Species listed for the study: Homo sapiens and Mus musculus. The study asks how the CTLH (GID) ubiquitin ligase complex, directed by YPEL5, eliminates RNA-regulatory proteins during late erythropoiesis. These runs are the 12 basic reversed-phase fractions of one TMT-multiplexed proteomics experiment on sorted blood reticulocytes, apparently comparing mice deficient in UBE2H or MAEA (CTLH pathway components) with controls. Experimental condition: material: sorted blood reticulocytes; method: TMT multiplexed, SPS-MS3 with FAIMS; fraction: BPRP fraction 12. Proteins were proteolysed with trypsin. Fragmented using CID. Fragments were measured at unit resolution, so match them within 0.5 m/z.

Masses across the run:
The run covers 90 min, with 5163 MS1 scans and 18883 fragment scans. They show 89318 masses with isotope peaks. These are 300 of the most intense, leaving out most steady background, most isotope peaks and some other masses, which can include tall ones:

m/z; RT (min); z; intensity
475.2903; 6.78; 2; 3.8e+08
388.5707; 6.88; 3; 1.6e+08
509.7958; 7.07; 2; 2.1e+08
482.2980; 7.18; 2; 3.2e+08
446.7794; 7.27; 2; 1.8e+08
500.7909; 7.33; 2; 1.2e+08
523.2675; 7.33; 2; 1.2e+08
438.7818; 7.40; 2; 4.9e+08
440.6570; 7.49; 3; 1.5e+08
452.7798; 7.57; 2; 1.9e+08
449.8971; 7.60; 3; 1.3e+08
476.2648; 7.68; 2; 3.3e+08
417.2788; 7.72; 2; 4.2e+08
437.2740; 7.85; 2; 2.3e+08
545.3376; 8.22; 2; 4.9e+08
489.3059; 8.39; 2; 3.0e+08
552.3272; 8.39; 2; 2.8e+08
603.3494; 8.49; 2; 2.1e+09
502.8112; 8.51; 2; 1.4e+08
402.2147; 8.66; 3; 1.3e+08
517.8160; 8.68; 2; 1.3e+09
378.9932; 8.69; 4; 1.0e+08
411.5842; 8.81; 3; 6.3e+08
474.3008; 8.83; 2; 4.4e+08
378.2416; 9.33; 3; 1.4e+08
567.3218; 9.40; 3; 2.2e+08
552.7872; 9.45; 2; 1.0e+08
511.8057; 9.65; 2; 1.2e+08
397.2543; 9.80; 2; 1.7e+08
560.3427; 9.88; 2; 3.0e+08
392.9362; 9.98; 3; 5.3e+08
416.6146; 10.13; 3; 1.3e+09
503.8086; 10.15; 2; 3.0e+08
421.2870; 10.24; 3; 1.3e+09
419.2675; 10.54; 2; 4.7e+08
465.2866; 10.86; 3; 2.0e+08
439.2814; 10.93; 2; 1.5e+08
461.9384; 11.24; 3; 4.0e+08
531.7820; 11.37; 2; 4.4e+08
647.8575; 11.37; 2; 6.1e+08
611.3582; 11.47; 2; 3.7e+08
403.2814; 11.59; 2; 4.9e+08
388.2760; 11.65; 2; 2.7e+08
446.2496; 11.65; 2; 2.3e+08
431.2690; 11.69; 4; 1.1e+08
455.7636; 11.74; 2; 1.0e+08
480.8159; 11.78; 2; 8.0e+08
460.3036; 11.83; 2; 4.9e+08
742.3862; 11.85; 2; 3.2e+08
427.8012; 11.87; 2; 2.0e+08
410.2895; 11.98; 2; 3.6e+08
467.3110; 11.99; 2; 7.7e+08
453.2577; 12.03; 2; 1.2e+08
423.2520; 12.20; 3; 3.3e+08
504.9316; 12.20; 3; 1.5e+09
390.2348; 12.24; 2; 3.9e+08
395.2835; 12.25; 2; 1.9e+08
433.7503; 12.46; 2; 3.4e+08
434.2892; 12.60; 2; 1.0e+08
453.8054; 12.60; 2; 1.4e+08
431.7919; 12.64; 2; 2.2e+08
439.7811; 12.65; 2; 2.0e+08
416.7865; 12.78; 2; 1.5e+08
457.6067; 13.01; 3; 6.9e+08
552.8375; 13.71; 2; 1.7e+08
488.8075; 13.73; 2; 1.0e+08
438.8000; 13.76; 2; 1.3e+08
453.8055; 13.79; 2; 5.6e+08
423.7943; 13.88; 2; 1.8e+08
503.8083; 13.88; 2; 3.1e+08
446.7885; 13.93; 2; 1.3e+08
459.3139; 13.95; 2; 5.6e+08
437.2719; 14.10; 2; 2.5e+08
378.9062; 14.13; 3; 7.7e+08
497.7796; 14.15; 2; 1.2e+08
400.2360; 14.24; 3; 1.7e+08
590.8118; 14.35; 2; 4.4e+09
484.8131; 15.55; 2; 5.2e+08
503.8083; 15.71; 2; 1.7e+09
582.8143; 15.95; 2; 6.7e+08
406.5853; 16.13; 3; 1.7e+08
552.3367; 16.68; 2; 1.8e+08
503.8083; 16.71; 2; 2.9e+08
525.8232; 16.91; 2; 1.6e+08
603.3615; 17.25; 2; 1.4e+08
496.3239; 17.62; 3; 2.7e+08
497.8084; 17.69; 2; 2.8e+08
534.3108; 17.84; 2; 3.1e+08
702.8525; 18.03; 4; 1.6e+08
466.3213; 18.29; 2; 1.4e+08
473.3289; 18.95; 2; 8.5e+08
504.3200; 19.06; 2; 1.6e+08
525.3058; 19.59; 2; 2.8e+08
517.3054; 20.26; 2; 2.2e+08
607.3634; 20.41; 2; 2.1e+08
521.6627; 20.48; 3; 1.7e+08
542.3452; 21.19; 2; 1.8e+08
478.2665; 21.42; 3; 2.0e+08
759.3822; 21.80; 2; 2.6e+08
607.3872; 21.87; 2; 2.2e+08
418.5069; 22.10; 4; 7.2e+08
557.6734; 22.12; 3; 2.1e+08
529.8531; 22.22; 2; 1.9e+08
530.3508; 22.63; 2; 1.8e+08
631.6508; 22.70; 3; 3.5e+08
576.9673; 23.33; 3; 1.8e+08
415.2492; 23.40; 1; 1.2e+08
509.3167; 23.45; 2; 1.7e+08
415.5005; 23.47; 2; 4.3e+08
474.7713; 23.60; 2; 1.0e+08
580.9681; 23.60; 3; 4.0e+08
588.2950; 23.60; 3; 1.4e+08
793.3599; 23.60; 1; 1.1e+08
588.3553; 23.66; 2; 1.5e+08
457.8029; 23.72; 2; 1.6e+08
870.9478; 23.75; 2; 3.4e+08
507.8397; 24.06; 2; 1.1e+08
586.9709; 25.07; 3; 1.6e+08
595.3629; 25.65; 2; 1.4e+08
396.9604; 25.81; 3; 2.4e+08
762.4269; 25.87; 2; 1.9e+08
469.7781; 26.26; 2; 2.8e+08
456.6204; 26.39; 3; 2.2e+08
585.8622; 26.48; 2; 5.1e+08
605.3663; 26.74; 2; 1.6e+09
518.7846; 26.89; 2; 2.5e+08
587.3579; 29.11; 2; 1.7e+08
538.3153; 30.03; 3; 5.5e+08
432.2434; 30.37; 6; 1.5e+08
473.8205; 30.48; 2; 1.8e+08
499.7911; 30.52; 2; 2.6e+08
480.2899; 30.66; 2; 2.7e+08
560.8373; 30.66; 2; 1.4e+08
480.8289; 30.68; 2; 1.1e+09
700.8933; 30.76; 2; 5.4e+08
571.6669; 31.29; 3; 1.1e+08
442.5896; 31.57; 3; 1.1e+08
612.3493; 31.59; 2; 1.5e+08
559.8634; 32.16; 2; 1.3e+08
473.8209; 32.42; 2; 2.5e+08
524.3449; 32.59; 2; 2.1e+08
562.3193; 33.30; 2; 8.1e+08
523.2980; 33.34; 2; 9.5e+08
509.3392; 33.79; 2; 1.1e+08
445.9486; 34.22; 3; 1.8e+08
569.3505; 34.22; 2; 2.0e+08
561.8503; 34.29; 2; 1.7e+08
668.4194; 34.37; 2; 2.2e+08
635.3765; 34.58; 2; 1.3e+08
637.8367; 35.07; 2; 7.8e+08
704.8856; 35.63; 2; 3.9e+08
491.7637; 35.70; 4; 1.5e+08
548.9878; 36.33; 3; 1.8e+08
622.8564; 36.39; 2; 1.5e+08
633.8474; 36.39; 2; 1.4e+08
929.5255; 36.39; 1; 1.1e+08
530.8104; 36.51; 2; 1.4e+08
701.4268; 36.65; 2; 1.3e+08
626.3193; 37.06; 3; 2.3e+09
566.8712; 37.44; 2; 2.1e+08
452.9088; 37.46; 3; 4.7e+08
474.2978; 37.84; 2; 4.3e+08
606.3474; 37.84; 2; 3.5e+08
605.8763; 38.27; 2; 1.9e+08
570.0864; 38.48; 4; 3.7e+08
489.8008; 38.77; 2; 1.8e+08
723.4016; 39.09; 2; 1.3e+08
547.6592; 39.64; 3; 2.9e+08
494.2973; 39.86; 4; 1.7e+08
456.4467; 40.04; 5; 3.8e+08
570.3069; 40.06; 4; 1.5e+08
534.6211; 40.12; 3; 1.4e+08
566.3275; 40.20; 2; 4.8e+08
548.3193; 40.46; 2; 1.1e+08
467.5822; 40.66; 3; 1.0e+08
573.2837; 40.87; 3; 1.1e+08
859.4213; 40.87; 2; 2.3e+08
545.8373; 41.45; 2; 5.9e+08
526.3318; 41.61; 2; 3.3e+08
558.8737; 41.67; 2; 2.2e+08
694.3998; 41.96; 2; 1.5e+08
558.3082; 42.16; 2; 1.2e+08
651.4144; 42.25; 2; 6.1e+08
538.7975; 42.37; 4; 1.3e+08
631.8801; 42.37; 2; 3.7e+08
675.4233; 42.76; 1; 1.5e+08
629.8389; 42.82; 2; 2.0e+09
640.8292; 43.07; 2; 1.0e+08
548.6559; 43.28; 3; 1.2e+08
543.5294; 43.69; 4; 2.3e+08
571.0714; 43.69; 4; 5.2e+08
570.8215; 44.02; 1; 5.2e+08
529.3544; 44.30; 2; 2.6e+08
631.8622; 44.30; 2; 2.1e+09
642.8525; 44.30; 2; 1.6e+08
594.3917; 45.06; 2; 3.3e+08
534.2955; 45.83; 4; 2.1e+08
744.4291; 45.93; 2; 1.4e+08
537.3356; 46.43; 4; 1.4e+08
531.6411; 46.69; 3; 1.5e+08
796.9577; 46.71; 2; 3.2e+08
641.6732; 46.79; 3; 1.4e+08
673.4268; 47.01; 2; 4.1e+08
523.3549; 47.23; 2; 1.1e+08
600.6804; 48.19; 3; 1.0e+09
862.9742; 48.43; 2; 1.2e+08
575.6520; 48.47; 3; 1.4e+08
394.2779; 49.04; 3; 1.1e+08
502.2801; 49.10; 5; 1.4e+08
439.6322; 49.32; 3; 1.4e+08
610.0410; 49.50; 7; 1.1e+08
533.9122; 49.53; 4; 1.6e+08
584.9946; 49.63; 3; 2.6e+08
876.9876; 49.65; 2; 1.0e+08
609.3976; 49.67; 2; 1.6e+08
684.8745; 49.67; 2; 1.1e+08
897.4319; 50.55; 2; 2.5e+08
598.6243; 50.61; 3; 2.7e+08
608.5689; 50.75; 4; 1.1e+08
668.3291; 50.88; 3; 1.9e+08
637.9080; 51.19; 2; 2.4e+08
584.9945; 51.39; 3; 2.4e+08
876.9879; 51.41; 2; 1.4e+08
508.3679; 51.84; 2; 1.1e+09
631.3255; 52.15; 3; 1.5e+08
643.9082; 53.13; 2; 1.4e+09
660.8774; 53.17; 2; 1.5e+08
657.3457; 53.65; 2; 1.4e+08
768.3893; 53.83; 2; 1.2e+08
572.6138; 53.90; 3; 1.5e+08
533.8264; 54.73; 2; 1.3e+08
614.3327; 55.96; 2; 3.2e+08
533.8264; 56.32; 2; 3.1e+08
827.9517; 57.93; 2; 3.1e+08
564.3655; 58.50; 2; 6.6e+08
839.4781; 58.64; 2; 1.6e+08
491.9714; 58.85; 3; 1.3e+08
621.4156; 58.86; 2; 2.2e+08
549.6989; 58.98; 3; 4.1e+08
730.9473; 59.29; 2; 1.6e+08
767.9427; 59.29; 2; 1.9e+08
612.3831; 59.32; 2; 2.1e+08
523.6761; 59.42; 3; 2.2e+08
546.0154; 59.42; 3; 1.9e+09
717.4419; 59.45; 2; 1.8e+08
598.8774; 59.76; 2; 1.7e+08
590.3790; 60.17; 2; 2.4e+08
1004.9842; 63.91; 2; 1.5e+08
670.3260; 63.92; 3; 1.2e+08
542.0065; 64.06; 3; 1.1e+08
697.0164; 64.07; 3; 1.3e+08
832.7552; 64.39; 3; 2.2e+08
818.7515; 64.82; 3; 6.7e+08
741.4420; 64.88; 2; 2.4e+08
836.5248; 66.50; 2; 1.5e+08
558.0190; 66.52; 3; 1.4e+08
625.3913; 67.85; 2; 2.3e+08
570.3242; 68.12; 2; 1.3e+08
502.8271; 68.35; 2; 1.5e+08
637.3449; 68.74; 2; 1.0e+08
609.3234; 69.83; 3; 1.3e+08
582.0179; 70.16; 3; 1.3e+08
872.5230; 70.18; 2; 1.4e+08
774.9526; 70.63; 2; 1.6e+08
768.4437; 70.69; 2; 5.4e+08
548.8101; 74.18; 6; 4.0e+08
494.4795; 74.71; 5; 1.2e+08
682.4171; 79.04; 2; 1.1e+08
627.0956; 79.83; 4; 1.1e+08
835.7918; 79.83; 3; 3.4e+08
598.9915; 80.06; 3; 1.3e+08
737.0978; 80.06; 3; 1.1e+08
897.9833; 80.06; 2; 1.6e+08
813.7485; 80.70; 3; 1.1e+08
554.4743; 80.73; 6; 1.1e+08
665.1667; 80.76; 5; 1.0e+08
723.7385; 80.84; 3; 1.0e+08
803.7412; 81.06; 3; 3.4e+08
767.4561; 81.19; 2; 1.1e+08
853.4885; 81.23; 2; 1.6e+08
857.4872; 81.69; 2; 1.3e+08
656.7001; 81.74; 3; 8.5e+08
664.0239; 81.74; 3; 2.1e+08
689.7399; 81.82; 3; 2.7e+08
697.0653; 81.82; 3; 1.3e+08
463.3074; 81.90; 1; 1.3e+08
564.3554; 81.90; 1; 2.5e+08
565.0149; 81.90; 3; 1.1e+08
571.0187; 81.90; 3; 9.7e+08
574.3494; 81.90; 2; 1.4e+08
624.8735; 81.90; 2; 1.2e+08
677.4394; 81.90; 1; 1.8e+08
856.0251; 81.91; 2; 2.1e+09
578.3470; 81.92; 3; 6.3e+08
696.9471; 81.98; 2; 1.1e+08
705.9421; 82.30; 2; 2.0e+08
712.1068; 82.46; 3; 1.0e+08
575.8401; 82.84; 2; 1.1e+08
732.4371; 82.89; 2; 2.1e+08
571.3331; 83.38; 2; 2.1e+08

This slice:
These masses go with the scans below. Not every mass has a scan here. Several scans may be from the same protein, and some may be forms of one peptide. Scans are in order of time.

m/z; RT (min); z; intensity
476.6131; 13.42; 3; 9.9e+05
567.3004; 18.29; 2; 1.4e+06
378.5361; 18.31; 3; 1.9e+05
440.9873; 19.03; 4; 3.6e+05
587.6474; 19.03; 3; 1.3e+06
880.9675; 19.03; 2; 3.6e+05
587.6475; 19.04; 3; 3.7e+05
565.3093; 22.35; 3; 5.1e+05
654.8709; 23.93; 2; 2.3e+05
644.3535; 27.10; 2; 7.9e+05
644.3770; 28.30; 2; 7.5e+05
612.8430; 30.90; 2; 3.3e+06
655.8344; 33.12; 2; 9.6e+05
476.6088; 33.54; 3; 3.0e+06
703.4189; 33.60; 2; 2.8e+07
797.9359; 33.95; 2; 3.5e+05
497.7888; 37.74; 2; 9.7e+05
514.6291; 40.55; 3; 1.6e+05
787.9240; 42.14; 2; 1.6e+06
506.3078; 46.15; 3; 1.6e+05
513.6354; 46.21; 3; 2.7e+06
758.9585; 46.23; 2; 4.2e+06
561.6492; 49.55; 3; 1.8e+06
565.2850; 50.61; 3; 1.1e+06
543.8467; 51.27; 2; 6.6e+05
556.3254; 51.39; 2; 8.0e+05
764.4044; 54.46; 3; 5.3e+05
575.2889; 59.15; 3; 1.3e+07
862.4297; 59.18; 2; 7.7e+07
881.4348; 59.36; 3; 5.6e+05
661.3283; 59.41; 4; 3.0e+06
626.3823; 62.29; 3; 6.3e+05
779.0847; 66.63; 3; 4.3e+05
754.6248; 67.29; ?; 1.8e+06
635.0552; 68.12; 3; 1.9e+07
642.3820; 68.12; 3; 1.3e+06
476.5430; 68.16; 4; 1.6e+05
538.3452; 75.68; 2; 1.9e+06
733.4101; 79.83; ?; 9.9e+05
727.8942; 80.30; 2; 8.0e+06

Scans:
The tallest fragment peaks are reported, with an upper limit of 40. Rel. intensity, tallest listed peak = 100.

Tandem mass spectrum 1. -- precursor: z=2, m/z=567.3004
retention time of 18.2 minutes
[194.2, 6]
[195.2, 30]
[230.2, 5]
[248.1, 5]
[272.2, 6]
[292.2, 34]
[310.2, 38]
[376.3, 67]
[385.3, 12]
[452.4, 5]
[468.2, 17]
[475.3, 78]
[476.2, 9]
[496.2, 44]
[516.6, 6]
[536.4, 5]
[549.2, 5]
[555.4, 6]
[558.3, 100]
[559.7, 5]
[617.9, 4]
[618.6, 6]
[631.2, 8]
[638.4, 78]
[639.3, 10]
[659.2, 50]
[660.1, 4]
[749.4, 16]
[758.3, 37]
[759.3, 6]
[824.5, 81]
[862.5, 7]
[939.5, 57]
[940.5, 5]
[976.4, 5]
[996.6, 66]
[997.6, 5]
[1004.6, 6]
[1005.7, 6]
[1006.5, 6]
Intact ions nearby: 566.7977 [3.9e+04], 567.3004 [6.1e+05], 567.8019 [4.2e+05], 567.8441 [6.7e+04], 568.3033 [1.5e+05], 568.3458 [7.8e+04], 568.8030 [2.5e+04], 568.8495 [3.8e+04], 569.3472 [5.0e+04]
Ranked matches:
#1 HGDWYVK(tmt) 0.99
Peak assignments:
195.2: b2
292.2: b3-H2O
310.2: b3
376.3: y1
468.2: a4
475.3: y2
476.2: y2 13C
496.2: b4
558.3: precursor-H2O++
638.4: y3
639.3: y3 13C
659.2: b5
660.1: b5 13C
758.3: b6
759.3: b6 13C
824.5: y4
939.5: y5
940.5: y5 13C
996.6: y6
997.6: y6 13C

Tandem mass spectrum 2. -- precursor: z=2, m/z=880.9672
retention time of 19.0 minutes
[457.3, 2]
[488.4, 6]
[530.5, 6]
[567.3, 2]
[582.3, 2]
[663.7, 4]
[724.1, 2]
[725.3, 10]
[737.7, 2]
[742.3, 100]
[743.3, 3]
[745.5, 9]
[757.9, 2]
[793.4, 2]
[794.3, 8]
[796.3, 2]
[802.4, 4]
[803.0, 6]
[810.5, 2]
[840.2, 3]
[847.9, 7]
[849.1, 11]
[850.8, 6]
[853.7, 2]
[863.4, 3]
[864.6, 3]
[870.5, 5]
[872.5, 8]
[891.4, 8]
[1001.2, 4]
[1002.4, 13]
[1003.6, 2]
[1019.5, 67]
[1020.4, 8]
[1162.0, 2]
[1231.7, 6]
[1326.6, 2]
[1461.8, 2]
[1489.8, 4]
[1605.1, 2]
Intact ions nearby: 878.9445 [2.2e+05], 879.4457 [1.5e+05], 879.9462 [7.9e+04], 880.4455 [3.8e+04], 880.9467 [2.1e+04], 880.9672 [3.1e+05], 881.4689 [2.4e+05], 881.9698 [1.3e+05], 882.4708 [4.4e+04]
Ranked matches:
#1 (tmt)-GSRPDQPPVYYPR 0.99
Peak assignments:
530.5: b3
582.3: b9++
725.3: b5-NH3
742.3: b5
743.3: b5 13C
745.5: b11++
794.3: y6
870.5: b6
891.4: y7
1002.4: y8-NH3
1019.5: y8
1020.4: y8 13C
1231.7: y10
1326.6: b10
1461.8: a11
1489.8: b11

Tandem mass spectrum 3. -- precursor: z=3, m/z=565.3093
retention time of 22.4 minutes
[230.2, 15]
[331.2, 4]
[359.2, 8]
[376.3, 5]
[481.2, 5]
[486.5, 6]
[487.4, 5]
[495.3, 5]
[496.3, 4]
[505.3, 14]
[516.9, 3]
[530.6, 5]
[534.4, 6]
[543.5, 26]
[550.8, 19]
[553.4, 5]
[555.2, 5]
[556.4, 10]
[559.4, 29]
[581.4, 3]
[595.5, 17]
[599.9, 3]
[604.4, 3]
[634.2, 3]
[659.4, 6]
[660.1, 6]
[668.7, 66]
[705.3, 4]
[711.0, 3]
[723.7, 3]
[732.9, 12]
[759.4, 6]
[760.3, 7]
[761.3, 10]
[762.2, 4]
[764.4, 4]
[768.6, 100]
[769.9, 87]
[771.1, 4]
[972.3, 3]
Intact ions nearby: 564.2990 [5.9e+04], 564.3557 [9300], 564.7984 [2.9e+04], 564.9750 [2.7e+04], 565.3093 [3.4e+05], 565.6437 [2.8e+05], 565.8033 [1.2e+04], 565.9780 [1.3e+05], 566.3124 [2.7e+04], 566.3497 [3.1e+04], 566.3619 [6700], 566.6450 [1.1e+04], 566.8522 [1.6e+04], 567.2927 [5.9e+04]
Ranked matches: unidentified

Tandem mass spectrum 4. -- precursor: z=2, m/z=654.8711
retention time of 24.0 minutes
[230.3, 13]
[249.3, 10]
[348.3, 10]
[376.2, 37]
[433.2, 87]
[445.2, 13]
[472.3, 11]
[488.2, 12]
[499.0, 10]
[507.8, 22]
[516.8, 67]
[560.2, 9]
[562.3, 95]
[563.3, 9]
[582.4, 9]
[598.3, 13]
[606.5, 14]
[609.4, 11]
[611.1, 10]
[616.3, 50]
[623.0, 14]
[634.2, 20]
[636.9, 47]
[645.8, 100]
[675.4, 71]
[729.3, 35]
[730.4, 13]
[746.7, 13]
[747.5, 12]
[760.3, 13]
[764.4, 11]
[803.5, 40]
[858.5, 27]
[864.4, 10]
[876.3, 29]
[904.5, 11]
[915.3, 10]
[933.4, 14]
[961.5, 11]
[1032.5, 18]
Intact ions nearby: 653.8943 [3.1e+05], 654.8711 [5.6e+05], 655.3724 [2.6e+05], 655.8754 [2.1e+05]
Ranked matches:
#1 IYAGTGALEGK(tmt) 0.99
Peak assignments:
376.2: y1
433.2: y2
472.3: y8-H2O++
488.2: b5-H2O
507.8: y9-H2O++
516.8: y9++
562.3: y3
563.3: y3 13C
598.3: y10++
616.3: b7-H2O
634.2: b7
645.8: precursor-H2O++
675.4: y4
729.3: b8-H2O or y5-NH3
803.5: y6
876.3: b9
904.5: y7
915.3: b10-H2O
933.4: b10
961.5: y8
1032.5: y9

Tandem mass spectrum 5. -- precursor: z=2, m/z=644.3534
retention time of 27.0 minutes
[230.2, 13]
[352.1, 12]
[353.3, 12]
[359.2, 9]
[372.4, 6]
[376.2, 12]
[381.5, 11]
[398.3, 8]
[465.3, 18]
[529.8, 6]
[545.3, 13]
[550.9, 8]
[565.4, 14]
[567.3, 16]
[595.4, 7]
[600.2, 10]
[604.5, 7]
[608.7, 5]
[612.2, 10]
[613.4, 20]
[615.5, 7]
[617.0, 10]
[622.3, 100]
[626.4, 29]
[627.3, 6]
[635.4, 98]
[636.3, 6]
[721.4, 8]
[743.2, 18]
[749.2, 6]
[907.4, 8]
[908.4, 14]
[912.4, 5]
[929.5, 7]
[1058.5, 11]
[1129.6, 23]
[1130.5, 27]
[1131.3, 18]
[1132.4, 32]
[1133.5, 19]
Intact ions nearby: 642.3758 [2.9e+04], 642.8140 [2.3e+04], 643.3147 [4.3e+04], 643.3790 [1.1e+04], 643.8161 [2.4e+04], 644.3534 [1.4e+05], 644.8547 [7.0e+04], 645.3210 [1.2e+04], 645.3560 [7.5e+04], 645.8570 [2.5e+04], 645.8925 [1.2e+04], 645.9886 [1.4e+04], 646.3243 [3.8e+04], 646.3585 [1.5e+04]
Ranked matches: no peptide assigned

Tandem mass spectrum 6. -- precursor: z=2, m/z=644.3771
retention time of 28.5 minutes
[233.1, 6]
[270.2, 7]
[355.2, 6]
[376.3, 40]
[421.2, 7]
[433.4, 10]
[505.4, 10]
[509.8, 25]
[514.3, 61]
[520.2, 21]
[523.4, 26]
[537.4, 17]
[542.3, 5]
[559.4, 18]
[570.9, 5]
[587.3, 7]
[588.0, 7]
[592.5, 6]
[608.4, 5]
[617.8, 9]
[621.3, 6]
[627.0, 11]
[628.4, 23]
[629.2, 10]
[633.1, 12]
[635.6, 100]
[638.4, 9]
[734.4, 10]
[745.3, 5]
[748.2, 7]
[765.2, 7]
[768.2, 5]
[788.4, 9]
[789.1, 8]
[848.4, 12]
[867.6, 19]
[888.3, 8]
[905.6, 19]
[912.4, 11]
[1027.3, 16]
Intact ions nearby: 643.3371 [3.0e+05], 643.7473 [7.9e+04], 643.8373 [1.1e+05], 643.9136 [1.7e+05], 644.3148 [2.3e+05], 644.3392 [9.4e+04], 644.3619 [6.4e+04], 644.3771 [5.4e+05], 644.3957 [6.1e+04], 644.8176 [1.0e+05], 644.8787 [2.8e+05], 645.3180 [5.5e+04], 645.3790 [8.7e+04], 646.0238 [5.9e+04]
Ranked matches:
#1 VAVLGNVDSGK(tmt) 0.99
Peak assignments:
270.2: b3
355.2: a4
376.3: y1
433.4: y2
509.8: y8++
520.2: y3
537.4: b6-NH3
559.4: y9++
635.6: precursor-H2O++
734.4: y5
848.4: y6
905.6: y7
912.4: b10

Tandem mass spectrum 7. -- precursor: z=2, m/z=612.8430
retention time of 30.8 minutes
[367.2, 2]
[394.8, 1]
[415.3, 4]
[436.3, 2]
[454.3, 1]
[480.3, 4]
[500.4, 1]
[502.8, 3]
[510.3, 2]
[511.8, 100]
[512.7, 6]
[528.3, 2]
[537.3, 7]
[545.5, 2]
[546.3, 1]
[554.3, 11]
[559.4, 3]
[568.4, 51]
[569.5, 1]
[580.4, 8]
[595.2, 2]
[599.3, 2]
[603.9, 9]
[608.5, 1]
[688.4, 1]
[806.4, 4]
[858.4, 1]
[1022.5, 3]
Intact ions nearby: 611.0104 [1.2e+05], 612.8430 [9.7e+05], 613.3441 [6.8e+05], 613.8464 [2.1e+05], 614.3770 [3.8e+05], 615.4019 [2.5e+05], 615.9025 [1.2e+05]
Ranked matches:
#1 (tmt)-HLGAPTTDLA 0.99
Peak assignments:
367.2: b1
480.3: b2
511.8: b8++
537.3: b3
568.4: b9++
580.4: a4
599.3: y6-H2O
603.9: precursor-H2O++
806.4: b6
1022.5: b8

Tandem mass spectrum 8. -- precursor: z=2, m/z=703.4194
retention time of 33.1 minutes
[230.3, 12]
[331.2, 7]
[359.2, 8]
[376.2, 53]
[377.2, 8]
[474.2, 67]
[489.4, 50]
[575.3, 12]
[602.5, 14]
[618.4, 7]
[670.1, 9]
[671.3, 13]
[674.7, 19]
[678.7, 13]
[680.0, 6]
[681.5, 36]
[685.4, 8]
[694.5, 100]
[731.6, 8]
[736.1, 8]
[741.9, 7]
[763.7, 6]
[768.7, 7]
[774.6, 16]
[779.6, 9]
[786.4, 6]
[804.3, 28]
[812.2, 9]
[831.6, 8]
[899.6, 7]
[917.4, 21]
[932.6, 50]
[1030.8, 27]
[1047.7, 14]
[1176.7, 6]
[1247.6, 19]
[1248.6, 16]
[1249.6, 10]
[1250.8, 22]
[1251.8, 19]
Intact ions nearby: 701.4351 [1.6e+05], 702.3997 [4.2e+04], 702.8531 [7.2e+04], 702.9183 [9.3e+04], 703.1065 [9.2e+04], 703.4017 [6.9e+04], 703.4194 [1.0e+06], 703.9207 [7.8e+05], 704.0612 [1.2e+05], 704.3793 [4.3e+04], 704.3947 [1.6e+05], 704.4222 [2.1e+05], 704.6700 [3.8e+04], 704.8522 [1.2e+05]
Ranked matches:
#1 (tmt)-EDTQTLLK(tmt) 0.99
Peak assignments:
331.2: a1
359.2: b1
376.2: y1
377.2: y1 13C
474.2: b2
489.4: y2
575.3: b3
602.5: y3
685.4: b4-H2O
694.5: precursor-H2O++
786.4: b5-H2O
804.3: b5
831.6: y5
899.6: b6-H2O
917.4: b6
932.6: y6
1047.7: y7

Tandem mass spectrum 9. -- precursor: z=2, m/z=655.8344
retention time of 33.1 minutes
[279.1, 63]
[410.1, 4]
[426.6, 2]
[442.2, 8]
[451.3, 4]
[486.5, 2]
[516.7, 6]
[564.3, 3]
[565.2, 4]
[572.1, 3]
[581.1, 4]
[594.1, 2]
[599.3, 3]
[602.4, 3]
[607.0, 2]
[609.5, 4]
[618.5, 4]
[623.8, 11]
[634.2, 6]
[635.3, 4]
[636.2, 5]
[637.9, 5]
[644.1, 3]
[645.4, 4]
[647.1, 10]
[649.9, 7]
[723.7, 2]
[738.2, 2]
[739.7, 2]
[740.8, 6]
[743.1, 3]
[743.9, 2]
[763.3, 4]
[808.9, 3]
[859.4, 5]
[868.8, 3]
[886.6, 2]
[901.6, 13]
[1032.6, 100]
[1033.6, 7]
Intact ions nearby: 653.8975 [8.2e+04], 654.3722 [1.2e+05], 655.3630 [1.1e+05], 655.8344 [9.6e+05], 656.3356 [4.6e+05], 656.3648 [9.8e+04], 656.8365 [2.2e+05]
Ranked matches:
#1 (tmt)-QQIGSSAMPY 0.98
Peak assignments:
279.1: y2
410.1: y3
599.3: b3
647.1: precursor-H2O++
901.6: b7
1032.6: b8
1033.6: b8 13C

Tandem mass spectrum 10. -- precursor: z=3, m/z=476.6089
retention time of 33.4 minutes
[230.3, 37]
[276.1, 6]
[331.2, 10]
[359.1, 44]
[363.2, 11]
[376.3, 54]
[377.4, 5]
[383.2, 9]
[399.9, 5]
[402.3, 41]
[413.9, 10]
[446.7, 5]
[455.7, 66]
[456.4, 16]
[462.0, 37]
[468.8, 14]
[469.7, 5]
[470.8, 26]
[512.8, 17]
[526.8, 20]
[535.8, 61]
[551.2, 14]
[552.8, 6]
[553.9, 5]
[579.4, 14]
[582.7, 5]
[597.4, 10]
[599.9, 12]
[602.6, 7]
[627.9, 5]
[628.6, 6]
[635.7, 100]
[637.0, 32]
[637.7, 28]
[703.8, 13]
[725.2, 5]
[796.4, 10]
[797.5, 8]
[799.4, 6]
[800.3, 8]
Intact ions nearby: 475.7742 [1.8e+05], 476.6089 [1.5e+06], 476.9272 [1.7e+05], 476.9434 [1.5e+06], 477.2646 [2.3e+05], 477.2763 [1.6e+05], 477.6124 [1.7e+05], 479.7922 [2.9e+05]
Compared with scan 8, the neutral mass is about 21.98 Da heavier. Shared peaks include scan 8's b1, y1 and y3. Shifted by that mass: that scan's b3 to 597.4.
Ranked matches:
#1 (tmt)-EDTQTLLK(tmt), carrying a sodium ion in place of a proton (+21.982 Da) at an undetermined site 0.90
Peak assignments:
331.2: a1
359.1: b1
363.2: b4++
376.3: y1
377.4: y1 13C
413.9: b5++
535.8: y7++
579.4: b3-H2O
597.4: b3
602.6: y3
725.2: b4

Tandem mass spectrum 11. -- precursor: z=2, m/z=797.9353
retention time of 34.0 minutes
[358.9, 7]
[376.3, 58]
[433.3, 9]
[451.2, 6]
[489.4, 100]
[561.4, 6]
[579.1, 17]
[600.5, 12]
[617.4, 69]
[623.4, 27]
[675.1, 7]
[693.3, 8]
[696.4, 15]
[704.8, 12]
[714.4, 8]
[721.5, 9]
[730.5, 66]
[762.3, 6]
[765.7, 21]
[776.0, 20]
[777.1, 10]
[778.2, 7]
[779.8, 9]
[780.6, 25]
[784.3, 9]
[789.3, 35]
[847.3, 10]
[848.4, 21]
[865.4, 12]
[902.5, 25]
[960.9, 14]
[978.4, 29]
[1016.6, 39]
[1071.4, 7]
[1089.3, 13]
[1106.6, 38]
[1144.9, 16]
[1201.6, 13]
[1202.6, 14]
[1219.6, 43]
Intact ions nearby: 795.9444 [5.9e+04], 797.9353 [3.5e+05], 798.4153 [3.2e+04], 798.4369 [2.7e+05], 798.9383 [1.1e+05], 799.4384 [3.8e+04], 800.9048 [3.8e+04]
Ranked matches:
#1 ADYTQNTALQLK(tmt) 0.99
Peak assignments:
376.3: y1
433.3: b4-H2O
451.2: b4
489.4: y2
561.4: b5-H2O
600.5: y3-NH3
617.4: y3
623.4: y9++
693.3: b6
704.8: y10++
730.5: y4
762.3: y11++
789.3: precursor-H2O++
847.3: b8-H2O
848.4: b8-NH3
865.4: b8
902.5: y6
978.4: b9
1016.6: y7
1106.6: b10
1144.9: y8
1201.6: b11-H2O
1202.6: b11-NH3
1219.6: b11

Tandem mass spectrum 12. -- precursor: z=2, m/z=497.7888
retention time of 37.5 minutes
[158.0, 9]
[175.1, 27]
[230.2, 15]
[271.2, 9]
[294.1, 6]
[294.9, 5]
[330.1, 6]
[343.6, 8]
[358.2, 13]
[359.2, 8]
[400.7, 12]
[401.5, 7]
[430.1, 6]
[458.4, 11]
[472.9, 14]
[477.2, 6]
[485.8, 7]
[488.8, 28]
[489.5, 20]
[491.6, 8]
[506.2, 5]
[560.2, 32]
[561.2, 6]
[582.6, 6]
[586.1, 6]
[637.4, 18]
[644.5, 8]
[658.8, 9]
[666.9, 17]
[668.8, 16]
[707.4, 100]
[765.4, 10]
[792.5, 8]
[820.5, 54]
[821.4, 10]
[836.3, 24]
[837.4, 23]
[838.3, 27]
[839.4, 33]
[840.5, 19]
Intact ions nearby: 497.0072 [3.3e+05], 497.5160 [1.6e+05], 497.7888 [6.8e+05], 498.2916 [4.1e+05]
Ranked matches:
#1 (tmt)-AGMFAIR 0.98
Peak assignments:
158.0: y1-NH3
175.1: y1
271.2: y2-NH3
330.1: a2
358.2: b2
488.8: precursor-H2O++
506.2: y4
637.4: y5
707.4: b5
792.5: a6
820.5: b6
821.4: b6 13C

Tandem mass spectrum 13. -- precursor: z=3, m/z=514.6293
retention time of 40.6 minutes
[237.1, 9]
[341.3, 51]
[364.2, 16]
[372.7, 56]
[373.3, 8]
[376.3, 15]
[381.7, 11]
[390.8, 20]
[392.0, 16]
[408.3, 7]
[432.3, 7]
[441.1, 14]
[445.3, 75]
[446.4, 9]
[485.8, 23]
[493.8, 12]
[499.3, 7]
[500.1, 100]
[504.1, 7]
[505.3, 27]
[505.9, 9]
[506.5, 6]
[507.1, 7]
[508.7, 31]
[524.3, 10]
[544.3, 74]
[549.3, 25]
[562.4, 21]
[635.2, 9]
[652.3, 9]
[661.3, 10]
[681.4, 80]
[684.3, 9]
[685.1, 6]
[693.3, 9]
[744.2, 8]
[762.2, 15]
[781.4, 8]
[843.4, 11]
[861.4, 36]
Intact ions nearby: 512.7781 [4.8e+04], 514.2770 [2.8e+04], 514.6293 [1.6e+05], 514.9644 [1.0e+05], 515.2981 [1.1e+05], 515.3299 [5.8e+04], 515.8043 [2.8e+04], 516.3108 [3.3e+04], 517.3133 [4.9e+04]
Ranked matches:
#1 (tmt)-GFQVTVHVGNVR 0.99
Peak assignments:
341.3: y6++
390.8: y7++
432.3: y8-H2O++
441.1: y8++
445.3: y4
446.4: y4 13C
500.1: b7++
508.7: precursor-H2O+++
544.3: y5
549.3: b8++
562.4: b3
635.2: b10++
661.3: b4
681.4: y6
684.3: b11++
861.4: b6

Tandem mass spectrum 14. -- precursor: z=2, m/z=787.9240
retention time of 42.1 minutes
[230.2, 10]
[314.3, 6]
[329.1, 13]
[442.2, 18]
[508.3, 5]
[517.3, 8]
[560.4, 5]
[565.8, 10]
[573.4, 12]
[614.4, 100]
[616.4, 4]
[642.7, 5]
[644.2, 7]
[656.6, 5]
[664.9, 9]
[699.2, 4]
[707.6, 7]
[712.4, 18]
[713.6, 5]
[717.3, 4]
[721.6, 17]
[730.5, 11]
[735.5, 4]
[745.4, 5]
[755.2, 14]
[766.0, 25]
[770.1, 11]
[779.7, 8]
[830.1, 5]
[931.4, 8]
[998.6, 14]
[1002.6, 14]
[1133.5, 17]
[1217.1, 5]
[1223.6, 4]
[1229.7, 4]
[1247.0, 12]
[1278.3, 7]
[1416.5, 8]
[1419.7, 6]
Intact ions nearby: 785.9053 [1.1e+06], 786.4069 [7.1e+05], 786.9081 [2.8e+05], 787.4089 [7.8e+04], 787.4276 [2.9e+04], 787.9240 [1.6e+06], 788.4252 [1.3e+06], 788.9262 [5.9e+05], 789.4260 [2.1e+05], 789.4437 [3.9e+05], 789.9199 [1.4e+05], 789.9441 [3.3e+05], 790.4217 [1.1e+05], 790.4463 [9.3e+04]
Ranked matches:
#1 (tmt)-VLMATNRPDTLD 0.99
Peak assignments:
230.2: y2-NH3
329.1: b1
442.2: b2
508.3: b7++
560.4: y5
573.4: b3
614.4: b9++
616.4: a4
644.2: b4
664.9: b10++
699.2: y6-NH3
717.3: a5
721.6: b11++
745.4: b5
931.4: y8
998.6: b7-NH3
1002.6: y9
1133.5: y10
1229.7: y11-NH3

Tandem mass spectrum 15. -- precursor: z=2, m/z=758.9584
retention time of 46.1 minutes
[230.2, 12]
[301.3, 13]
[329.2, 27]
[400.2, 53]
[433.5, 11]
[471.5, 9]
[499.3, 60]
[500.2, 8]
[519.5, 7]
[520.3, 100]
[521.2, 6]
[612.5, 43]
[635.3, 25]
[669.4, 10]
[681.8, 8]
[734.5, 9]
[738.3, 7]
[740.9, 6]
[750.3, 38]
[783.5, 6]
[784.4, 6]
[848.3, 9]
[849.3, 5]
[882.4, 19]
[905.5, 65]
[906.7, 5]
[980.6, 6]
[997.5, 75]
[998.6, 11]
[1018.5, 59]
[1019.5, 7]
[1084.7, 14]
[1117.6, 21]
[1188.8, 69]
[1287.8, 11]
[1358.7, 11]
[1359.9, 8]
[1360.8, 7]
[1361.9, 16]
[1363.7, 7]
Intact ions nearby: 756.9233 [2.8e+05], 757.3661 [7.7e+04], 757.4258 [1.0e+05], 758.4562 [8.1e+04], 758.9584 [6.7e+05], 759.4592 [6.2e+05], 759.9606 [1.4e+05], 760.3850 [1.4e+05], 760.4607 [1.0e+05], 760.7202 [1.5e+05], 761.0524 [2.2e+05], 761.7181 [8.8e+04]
Against scan 6, this peptide measures about 229.16 Da heavier. The peaks in common include scan 6's y2, y3, y5, y6 and y7. Moved by the same mass: scan 6's b3 to 499.3.
Ranked matches:
#1 (tmt)-VAVLGNVDSGK(tmt) 0.99
Peak assignments:
301.3: a1
329.2: b1
400.2: b2
433.5: y2
471.5: a3
499.3: b3
500.2: b3 13C
520.3: y3
521.2: y3 13C
612.5: b4
635.3: y4
669.4: b5
734.5: y5
750.3: precursor-H2O++
783.5: b6
848.3: y6
849.3: y6 13C
882.4: b7
905.5: y7
906.7: y7 13C
980.6: b8-NH3
997.5: b8
998.6: b8 13C
1018.5: y8
1019.5: y8 13C
1084.7: b9
1117.6: y9
1188.8: y10

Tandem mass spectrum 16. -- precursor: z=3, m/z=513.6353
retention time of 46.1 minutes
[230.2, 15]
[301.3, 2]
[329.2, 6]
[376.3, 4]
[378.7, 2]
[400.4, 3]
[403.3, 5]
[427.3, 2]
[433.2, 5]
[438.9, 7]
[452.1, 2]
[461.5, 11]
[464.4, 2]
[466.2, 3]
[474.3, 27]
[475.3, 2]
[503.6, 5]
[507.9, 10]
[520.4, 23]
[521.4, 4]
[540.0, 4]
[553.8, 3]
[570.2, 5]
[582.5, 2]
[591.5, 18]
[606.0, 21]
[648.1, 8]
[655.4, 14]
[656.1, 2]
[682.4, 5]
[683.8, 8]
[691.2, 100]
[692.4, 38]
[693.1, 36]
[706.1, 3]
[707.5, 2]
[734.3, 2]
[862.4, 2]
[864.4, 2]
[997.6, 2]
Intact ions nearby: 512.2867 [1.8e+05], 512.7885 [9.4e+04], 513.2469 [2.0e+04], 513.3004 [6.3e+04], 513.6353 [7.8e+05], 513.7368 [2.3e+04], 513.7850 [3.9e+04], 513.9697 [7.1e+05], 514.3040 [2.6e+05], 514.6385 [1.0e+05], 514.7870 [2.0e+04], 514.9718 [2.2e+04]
Against scan 15, this peptide measures about 21.98 Da heavier. The peaks in common include scan 15's b1, b2, y2 and y3.
Ranked matches:
#1 (tmt)-VAVLGNVDSGK(tmt) with a sodium ion in place of a proton (+21.982 Da) (unlocalised) 0.90
Peak assignments:
301.3: a1
329.2: b1
376.3: y1
400.4: b2
433.2: y2
507.9: precursor-H2O+++
520.4: y3
521.4: y3 13C
553.8: b9++
570.2: y9++
606.0: y10++

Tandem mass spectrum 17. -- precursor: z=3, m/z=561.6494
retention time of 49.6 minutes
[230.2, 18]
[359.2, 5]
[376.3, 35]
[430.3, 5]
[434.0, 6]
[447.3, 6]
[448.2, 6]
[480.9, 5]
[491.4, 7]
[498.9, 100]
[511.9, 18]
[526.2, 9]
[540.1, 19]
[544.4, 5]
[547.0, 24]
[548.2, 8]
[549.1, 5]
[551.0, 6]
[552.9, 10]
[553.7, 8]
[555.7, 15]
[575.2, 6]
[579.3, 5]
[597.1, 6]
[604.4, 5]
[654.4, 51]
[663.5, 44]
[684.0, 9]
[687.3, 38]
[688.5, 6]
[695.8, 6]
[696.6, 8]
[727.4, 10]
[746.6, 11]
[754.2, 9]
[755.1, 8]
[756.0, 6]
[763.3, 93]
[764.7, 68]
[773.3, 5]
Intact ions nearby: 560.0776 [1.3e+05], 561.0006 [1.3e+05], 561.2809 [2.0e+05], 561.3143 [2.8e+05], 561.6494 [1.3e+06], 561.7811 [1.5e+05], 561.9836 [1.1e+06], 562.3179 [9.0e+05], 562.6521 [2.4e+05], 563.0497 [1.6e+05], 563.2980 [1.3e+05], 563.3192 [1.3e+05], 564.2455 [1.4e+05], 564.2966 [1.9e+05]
Ranked matches:
#1 (tmt)-SIQEIQELDK(tmt) + a sodium ion in place of a proton (+21.982 Da) (site open) 0.90
Peak assignments:
359.2: y1-NH3
376.3: y1
430.3: b2
491.4: y2
498.9: y6++
540.1: b7++ or b3-H2O
555.7: precursor-H2O+++
597.1: b8++
604.4: y3
654.4: b9++
684.0: y9++
687.3: b4

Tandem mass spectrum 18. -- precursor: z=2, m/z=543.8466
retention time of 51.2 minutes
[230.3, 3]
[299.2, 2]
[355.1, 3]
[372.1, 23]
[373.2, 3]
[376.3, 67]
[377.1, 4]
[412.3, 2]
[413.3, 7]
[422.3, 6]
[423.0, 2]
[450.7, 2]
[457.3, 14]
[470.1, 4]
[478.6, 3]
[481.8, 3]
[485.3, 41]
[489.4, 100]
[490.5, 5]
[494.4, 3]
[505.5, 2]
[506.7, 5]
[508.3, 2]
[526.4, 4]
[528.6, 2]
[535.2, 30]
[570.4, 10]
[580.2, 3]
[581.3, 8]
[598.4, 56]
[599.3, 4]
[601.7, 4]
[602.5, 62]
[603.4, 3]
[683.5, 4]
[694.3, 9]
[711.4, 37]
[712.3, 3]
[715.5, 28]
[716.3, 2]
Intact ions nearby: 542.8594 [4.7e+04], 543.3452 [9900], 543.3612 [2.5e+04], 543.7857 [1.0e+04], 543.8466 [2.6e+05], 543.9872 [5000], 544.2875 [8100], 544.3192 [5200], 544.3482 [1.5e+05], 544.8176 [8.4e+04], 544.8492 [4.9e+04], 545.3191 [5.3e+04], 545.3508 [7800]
Ranked matches:
#1 WGQIILK(tmt) 0.99
Peak assignments:
355.1: b3-NH3
372.1: b3
373.2: b3 13C
376.3: y1
377.1: y1 13C
422.3: y5++
457.3: a4
485.3: b4
489.4: y2
490.5: y2 13C
535.2: precursor-H2O++
570.4: a5
581.3: b5-NH3
598.4: b5
599.3: b5 13C
602.5: y3
603.4: y3 13C
694.3: b6-NH3
711.4: b6
712.3: b6 13C
715.5: y4
716.3: y4 13C

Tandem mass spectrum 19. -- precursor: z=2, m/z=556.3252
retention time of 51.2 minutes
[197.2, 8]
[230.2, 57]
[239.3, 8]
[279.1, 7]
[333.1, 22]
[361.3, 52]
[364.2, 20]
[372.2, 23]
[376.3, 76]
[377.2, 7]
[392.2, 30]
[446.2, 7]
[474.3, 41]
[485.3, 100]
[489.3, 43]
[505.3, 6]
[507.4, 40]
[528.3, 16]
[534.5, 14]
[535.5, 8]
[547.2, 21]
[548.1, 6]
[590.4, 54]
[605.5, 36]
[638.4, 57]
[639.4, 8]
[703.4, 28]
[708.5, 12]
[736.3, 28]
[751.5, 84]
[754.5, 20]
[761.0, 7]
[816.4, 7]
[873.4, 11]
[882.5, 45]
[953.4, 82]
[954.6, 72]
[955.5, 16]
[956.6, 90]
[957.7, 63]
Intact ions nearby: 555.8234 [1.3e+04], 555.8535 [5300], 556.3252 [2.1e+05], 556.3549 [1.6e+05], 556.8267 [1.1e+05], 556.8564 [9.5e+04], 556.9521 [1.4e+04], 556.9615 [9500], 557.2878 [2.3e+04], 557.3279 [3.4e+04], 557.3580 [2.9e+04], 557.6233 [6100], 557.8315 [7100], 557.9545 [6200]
Ranked matches: no confident match

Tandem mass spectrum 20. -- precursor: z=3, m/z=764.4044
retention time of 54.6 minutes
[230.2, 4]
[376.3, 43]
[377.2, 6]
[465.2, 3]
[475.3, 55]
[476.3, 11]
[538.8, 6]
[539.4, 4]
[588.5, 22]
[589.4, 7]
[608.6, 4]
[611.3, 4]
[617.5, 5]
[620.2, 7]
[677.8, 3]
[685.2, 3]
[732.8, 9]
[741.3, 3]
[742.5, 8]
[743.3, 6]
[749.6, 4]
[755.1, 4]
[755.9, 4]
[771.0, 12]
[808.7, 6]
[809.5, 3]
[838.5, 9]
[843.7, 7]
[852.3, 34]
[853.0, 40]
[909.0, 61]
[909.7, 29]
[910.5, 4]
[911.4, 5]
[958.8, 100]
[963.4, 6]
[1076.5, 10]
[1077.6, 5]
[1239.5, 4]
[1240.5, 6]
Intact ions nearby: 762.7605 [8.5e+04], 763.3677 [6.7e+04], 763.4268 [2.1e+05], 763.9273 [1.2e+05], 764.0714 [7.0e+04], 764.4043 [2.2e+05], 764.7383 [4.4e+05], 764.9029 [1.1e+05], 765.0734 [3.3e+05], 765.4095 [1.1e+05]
Ranked matches:
#1 (tmt)-YAEQGGQIYDEGYLVK(tmt) 0.90
Peak assignments:
376.3: y1
377.2: y1 13C
475.3: y2
476.3: y2 13C
538.8: b8++
588.5: y3
589.4: y3 13C
608.6: y8++
611.3: b9-H2O++
677.8: b10++
742.5: b11++
771.0: b12++
808.7: y5
809.5: y5 13C
852.3: b13++
909.0: b14++
958.8: b15++
963.4: b7
1076.5: b8
1077.6: b8 13C
1239.5: b9

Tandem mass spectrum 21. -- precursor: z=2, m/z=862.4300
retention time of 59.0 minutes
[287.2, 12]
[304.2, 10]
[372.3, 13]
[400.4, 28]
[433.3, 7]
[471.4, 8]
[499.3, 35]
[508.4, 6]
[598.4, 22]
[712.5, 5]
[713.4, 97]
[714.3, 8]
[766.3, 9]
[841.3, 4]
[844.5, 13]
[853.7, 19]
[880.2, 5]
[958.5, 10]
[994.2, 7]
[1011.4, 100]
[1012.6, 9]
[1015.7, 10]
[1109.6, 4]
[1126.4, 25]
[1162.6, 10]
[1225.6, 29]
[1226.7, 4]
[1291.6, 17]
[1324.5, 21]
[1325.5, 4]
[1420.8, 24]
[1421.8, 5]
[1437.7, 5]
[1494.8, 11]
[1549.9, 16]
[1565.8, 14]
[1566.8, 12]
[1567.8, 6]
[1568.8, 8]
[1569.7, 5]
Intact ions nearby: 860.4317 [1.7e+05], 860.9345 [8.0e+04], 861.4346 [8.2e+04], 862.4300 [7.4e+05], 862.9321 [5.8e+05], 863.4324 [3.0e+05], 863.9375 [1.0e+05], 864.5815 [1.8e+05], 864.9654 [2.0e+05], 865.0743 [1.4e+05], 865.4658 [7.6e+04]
Ranked matches:
#1 (tmt)-GLVVDMNGFEEER 0.99
Peak assignments:
287.2: b1
304.2: y2
372.3: a2
400.4: b2
433.3: y3
471.4: a3
499.3: b3
598.4: b4
713.4: b5
714.3: b5 13C
766.3: y6
844.5: b6
853.7: precursor-H2O++
958.5: b7
994.2: y8-NH3
1011.4: y8
1015.7: b8
1126.4: y9
1162.6: b9
1225.6: y10
1226.7: y10 13C
1291.6: b10
1324.5: y11
1325.5: y11 13C
1420.8: b11
1421.8: b11 13C
1437.7: y12
1549.9: b12

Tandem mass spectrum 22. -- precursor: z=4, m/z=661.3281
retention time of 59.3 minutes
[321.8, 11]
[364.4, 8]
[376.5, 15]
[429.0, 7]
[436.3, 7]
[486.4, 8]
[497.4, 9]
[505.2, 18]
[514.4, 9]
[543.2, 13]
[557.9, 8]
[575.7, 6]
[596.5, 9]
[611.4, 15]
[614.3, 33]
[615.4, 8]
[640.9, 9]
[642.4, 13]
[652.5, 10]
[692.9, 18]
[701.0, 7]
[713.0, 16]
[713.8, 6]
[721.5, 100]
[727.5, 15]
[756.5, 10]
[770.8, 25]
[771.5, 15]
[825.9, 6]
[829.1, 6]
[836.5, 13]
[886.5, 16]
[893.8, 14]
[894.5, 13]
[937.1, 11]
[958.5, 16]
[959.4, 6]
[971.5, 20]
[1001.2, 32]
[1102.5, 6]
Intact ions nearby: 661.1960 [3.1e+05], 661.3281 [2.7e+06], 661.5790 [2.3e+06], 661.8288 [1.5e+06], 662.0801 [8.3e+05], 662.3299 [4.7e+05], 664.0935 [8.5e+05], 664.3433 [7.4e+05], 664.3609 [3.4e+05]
Ranked matches:
#1 (tmt)-NAQAIEDMVGYAQETQHEK(tmt) plus a sodium ion in place of a proton (+21.982 Da), site not determined 0.90
Peak assignments:
321.8: y3++
364.4: b5++
376.5: y1
429.0: b6++
436.3: y5++
505.2: y2
514.4: y11+++
543.2: b3
557.9: y12+++
575.7: y7++
596.5: y13+++ or b4-H2O
611.4: y8++
614.3: b4
615.4: b4 13C
642.4: y3
692.9: y9++
701.0: y16+++
721.5: y10++
727.5: b5
836.5: y12++
886.5: b14++
893.8: y13++
937.1: b15++
958.5: y14++
971.5: b7
1001.2: b16++
1102.5: b8

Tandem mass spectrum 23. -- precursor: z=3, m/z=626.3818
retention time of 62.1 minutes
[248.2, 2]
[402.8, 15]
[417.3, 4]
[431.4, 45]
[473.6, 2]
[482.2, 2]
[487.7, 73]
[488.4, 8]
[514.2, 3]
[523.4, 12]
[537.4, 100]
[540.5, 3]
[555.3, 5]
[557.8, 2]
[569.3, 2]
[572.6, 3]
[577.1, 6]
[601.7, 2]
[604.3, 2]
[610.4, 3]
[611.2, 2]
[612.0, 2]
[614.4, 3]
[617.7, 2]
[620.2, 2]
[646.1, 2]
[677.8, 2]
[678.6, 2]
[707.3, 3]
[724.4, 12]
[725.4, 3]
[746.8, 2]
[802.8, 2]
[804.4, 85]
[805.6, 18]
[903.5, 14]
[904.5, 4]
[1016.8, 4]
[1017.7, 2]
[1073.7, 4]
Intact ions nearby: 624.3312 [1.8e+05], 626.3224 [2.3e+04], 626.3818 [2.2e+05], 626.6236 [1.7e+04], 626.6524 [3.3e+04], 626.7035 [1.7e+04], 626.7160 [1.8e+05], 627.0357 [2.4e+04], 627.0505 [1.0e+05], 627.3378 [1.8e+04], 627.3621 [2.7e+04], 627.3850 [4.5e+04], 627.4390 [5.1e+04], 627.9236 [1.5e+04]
Ranked matches:
#1 (tmt)-AAAAPLHLVPPQPLPR 0.99
Peak assignments:
402.8: y7++
431.4: b7++
482.2: y4
487.7: b8++
514.2: b4
537.4: b9++
610.4: y5
707.3: y6
724.4: b6
725.4: b6 13C
746.8: b13++
804.4: y7
805.6: y7 13C
903.5: y8
904.5: y8 13C
1073.7: b9

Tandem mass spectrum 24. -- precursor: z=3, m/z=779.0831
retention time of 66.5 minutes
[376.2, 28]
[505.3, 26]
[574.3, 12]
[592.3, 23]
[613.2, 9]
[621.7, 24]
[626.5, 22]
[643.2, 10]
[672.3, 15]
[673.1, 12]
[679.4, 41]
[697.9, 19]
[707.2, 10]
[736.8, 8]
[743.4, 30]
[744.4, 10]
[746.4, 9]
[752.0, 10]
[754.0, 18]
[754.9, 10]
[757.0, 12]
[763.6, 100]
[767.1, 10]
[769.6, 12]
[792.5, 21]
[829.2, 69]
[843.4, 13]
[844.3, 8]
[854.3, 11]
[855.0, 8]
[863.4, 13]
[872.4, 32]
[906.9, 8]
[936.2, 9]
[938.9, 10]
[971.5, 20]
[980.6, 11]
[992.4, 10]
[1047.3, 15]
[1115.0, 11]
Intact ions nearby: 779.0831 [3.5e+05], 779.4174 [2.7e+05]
Ranked matches:
#1 (tmt)-LC(cam)APPMNTQTSLLSSEK(tmt) 0.99
Peak assignments:
376.2: y1
505.3: y2
574.3: b3
592.3: y3
621.7: b9++
672.3: b10++
679.4: y4
763.6: b12-H2O++
792.5: y5
829.2: b13++
863.4: b14-H2O++
872.4: b14++
906.9: b15-H2O++
971.5: b16-H2O++
980.6: b16++

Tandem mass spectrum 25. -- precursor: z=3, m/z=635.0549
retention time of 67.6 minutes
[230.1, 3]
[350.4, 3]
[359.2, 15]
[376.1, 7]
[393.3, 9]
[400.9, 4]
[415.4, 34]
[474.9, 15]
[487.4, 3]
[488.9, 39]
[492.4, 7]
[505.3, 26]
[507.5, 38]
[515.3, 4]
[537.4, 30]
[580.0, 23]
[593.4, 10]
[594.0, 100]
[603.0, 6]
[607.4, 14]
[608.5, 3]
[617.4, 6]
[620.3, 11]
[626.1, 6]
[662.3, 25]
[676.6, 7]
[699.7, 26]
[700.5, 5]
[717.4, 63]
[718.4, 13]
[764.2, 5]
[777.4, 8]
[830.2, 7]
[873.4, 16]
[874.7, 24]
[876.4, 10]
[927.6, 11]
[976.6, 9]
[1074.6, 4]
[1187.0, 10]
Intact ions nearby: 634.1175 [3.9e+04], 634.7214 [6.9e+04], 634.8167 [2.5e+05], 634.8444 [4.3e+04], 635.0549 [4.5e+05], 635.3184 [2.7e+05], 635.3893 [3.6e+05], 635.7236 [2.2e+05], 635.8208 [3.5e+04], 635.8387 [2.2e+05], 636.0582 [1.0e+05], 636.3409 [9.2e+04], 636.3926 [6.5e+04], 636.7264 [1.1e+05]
Ranked matches:
#1 (tmt)-K(tmt)IEFPLPDEK(tmt) 0.99
Peak assignments:
359.2: y1-NH3 or y4++
376.1: y1
415.4: b3++
487.4: y2-H2O
488.9: b4++
505.3: y2
537.4: b5++
594.0: b6++
620.3: y3
699.7: b8++
700.5: b2
717.4: y4
718.4: y4 13C
927.6: y6
976.6: b4
1074.6: y7

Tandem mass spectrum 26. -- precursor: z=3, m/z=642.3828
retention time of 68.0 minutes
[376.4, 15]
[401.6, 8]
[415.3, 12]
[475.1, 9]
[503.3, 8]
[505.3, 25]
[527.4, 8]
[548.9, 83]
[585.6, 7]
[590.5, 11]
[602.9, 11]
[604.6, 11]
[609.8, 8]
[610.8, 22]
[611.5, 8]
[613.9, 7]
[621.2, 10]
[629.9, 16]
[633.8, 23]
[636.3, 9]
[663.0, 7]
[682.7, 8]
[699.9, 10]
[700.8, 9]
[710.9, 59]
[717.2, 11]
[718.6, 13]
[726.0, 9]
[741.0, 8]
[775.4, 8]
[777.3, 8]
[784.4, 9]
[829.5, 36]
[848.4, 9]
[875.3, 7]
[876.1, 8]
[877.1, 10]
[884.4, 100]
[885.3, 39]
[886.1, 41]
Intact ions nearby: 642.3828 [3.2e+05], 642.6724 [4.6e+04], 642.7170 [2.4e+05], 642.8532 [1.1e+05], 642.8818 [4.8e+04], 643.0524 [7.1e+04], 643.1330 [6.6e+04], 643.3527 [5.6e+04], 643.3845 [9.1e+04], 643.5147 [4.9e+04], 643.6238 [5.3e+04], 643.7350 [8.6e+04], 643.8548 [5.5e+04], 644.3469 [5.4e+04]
Ranked matches:
#1 (tmt)-K(tmt)IEFPLPDEK(tmt) plus a sodium ion in place of a proton (+21.982 Da), site not determined 0.45
Peak assignments:
376.4: y1
527.4: y2
548.9: y7++
682.7: b2-H2O
699.9: b8++
775.4: b9++
829.5: b3

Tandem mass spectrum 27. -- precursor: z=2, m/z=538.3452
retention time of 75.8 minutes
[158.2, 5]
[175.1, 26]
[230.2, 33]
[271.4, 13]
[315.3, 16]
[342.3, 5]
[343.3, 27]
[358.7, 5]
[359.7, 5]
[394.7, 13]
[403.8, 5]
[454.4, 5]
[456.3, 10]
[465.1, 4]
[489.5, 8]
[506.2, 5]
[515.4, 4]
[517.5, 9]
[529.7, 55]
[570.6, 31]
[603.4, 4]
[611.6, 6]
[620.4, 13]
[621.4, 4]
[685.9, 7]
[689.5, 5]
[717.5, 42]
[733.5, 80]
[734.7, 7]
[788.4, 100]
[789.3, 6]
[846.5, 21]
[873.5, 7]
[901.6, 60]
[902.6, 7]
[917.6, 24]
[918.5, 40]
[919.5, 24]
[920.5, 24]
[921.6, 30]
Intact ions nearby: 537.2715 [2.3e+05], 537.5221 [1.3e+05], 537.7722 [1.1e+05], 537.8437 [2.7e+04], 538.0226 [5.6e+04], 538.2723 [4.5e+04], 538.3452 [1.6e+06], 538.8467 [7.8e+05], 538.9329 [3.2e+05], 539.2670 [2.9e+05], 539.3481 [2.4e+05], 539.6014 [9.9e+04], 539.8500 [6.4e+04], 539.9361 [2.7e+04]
Ranked matches:
#1 (tmt)-ILNFALR 0.99
Peak assignments:
158.2: y1-NH3
175.1: y1
315.3: a1
342.3: y3-NH3
343.3: b1
456.3: b2
506.2: y4
529.7: precursor-H2O++
570.6: b3
603.4: y5-NH3
620.4: y5
621.4: y5 13C
689.5: a4
717.5: b4
733.5: y6
734.7: y6 13C
788.4: b5
789.3: b5 13C
901.6: b6
902.6: b6 13C

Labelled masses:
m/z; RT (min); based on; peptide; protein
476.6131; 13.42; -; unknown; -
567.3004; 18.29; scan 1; HGDWYVK(tmt); Slfn14
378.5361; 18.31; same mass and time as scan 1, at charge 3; HGDWYVK(tmt); Slfn14
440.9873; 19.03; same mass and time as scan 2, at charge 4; (tmt)-GSRPDQPPVYYPR; Slfn14
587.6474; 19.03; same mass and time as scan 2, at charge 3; (tmt)-GSRPDQPPVYYPR; Slfn14
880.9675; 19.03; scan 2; (tmt)-GSRPDQPPVYYPR; Slfn14
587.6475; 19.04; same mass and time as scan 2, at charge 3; (tmt)-GSRPDQPPVYYPR; Slfn14
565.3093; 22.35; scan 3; unknown; -
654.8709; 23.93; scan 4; IYAGTGALEGK(tmt); Synj1
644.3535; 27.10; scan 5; unknown; -
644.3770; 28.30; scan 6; VAVLGNVDSGK(tmt); Gtpbp2
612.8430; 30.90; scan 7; (tmt)-HLGAPTTDLA; Sipa1
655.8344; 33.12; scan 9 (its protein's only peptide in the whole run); (tmt)-QQIGSSAMPY; Adsl (rests on one peptide)
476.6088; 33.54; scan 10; (tmt)-EDTQTLLK(tmt) and a sodium ion in place of a proton (+21.982 Da), position not fixed by the fragments; Eef1e1
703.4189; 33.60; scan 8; (tmt)-EDTQTLLK(tmt); Eef1e1
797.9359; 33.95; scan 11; ADYTQNTALQLK(tmt); Slfn14
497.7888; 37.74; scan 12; (tmt)-AGMFAIR; Psmc2 (or a close relative)
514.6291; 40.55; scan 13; (tmt)-GFQVTVHVGNVR; Gtpbp2
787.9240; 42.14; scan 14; (tmt)-VLMATNRPDTLD; Psmc2
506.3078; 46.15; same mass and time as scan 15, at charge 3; (tmt)-VAVLGNVDSGK(tmt); Gtpbp2
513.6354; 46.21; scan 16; (tmt)-VAVLGNVDSGK(tmt) with a sodium ion in place of a proton (+21.982 Da); the site is not settled; Gtpbp2
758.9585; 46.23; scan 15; (tmt)-VAVLGNVDSGK(tmt); Gtpbp2
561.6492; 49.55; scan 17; (tmt)-SIQEIQELDK(tmt) plus a sodium ion in place of a proton (+21.982 Da), site not determined; Arhgdia
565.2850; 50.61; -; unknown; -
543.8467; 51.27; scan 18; WGQIILK(tmt); Rnpep
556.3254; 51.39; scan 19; unknown; -
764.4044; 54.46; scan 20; (tmt)-YAEQGGQIYDEGYLVK(tmt); Aars1
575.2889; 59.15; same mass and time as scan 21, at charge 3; (tmt)-GLVVDMNGFEEER; Aars1
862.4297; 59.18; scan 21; (tmt)-GLVVDMNGFEEER; Aars1
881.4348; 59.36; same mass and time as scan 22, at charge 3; (tmt)-NAQAIEDMVGYAQETQHEK(tmt), carrying a sodium ion in place of a proton (+21.982 Da) at an undetermined site; Psmd1
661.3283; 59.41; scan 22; (tmt)-NAQAIEDMVGYAQETQHEK(tmt), carrying a sodium ion in place of a proton (+21.982 Da) at an undetermined site; Psmd1
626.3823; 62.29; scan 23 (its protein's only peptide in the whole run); (tmt)-AAAAPLHLVPPQPLPR; Ttf2 (rests on one peptide)
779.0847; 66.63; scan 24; (tmt)-LC(cam)APPMNTQTSLLSSEK(tmt); Usp19
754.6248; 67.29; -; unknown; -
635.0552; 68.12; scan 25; (tmt)-K(tmt)IEFPLPDEK(tmt); Psmc1
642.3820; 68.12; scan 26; (tmt)-K(tmt)IEFPLPDEK(tmt) + a sodium ion in place of a proton (+21.982 Da) (site open) (only a guess); Psmc1, if the peptide is right
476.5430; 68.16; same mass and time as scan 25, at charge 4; (tmt)-K(tmt)IEFPLPDEK(tmt); Psmc1
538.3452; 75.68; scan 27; (tmt)-ILNFALR; Aars1
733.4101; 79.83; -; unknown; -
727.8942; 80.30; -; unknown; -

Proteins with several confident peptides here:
- Scans 1, 2 and 11: 3 peptides of Protein SLFN14 (Slfn14, V9GXG1). These scans cover residues 473-484, 510-522 and 662-668 of its 899 residues.
- Scans 6, 13, 15 and 16: 2 peptides of GTP-binding protein 2 (Gtpbp2, Q3UJK4). These scans cover residues 175-185 and 522-533 of its 602 residues.
- Scans 12 and 14: 2 peptides of 26S proteasome regulatory subunit 7 (Psmc2, P46471). These scans cover residues 317-328 and 392-398 of its 433 residues. 1 of the peptides could also come from a close relative.
- Scans 20, 21 and 27: 3 peptides of Alanine--tRNA ligase, cytoplasmic (Aars1, Q8BGQ7). These scans cover residues 433-445, 535-550 and 610-616 of its 968 residues.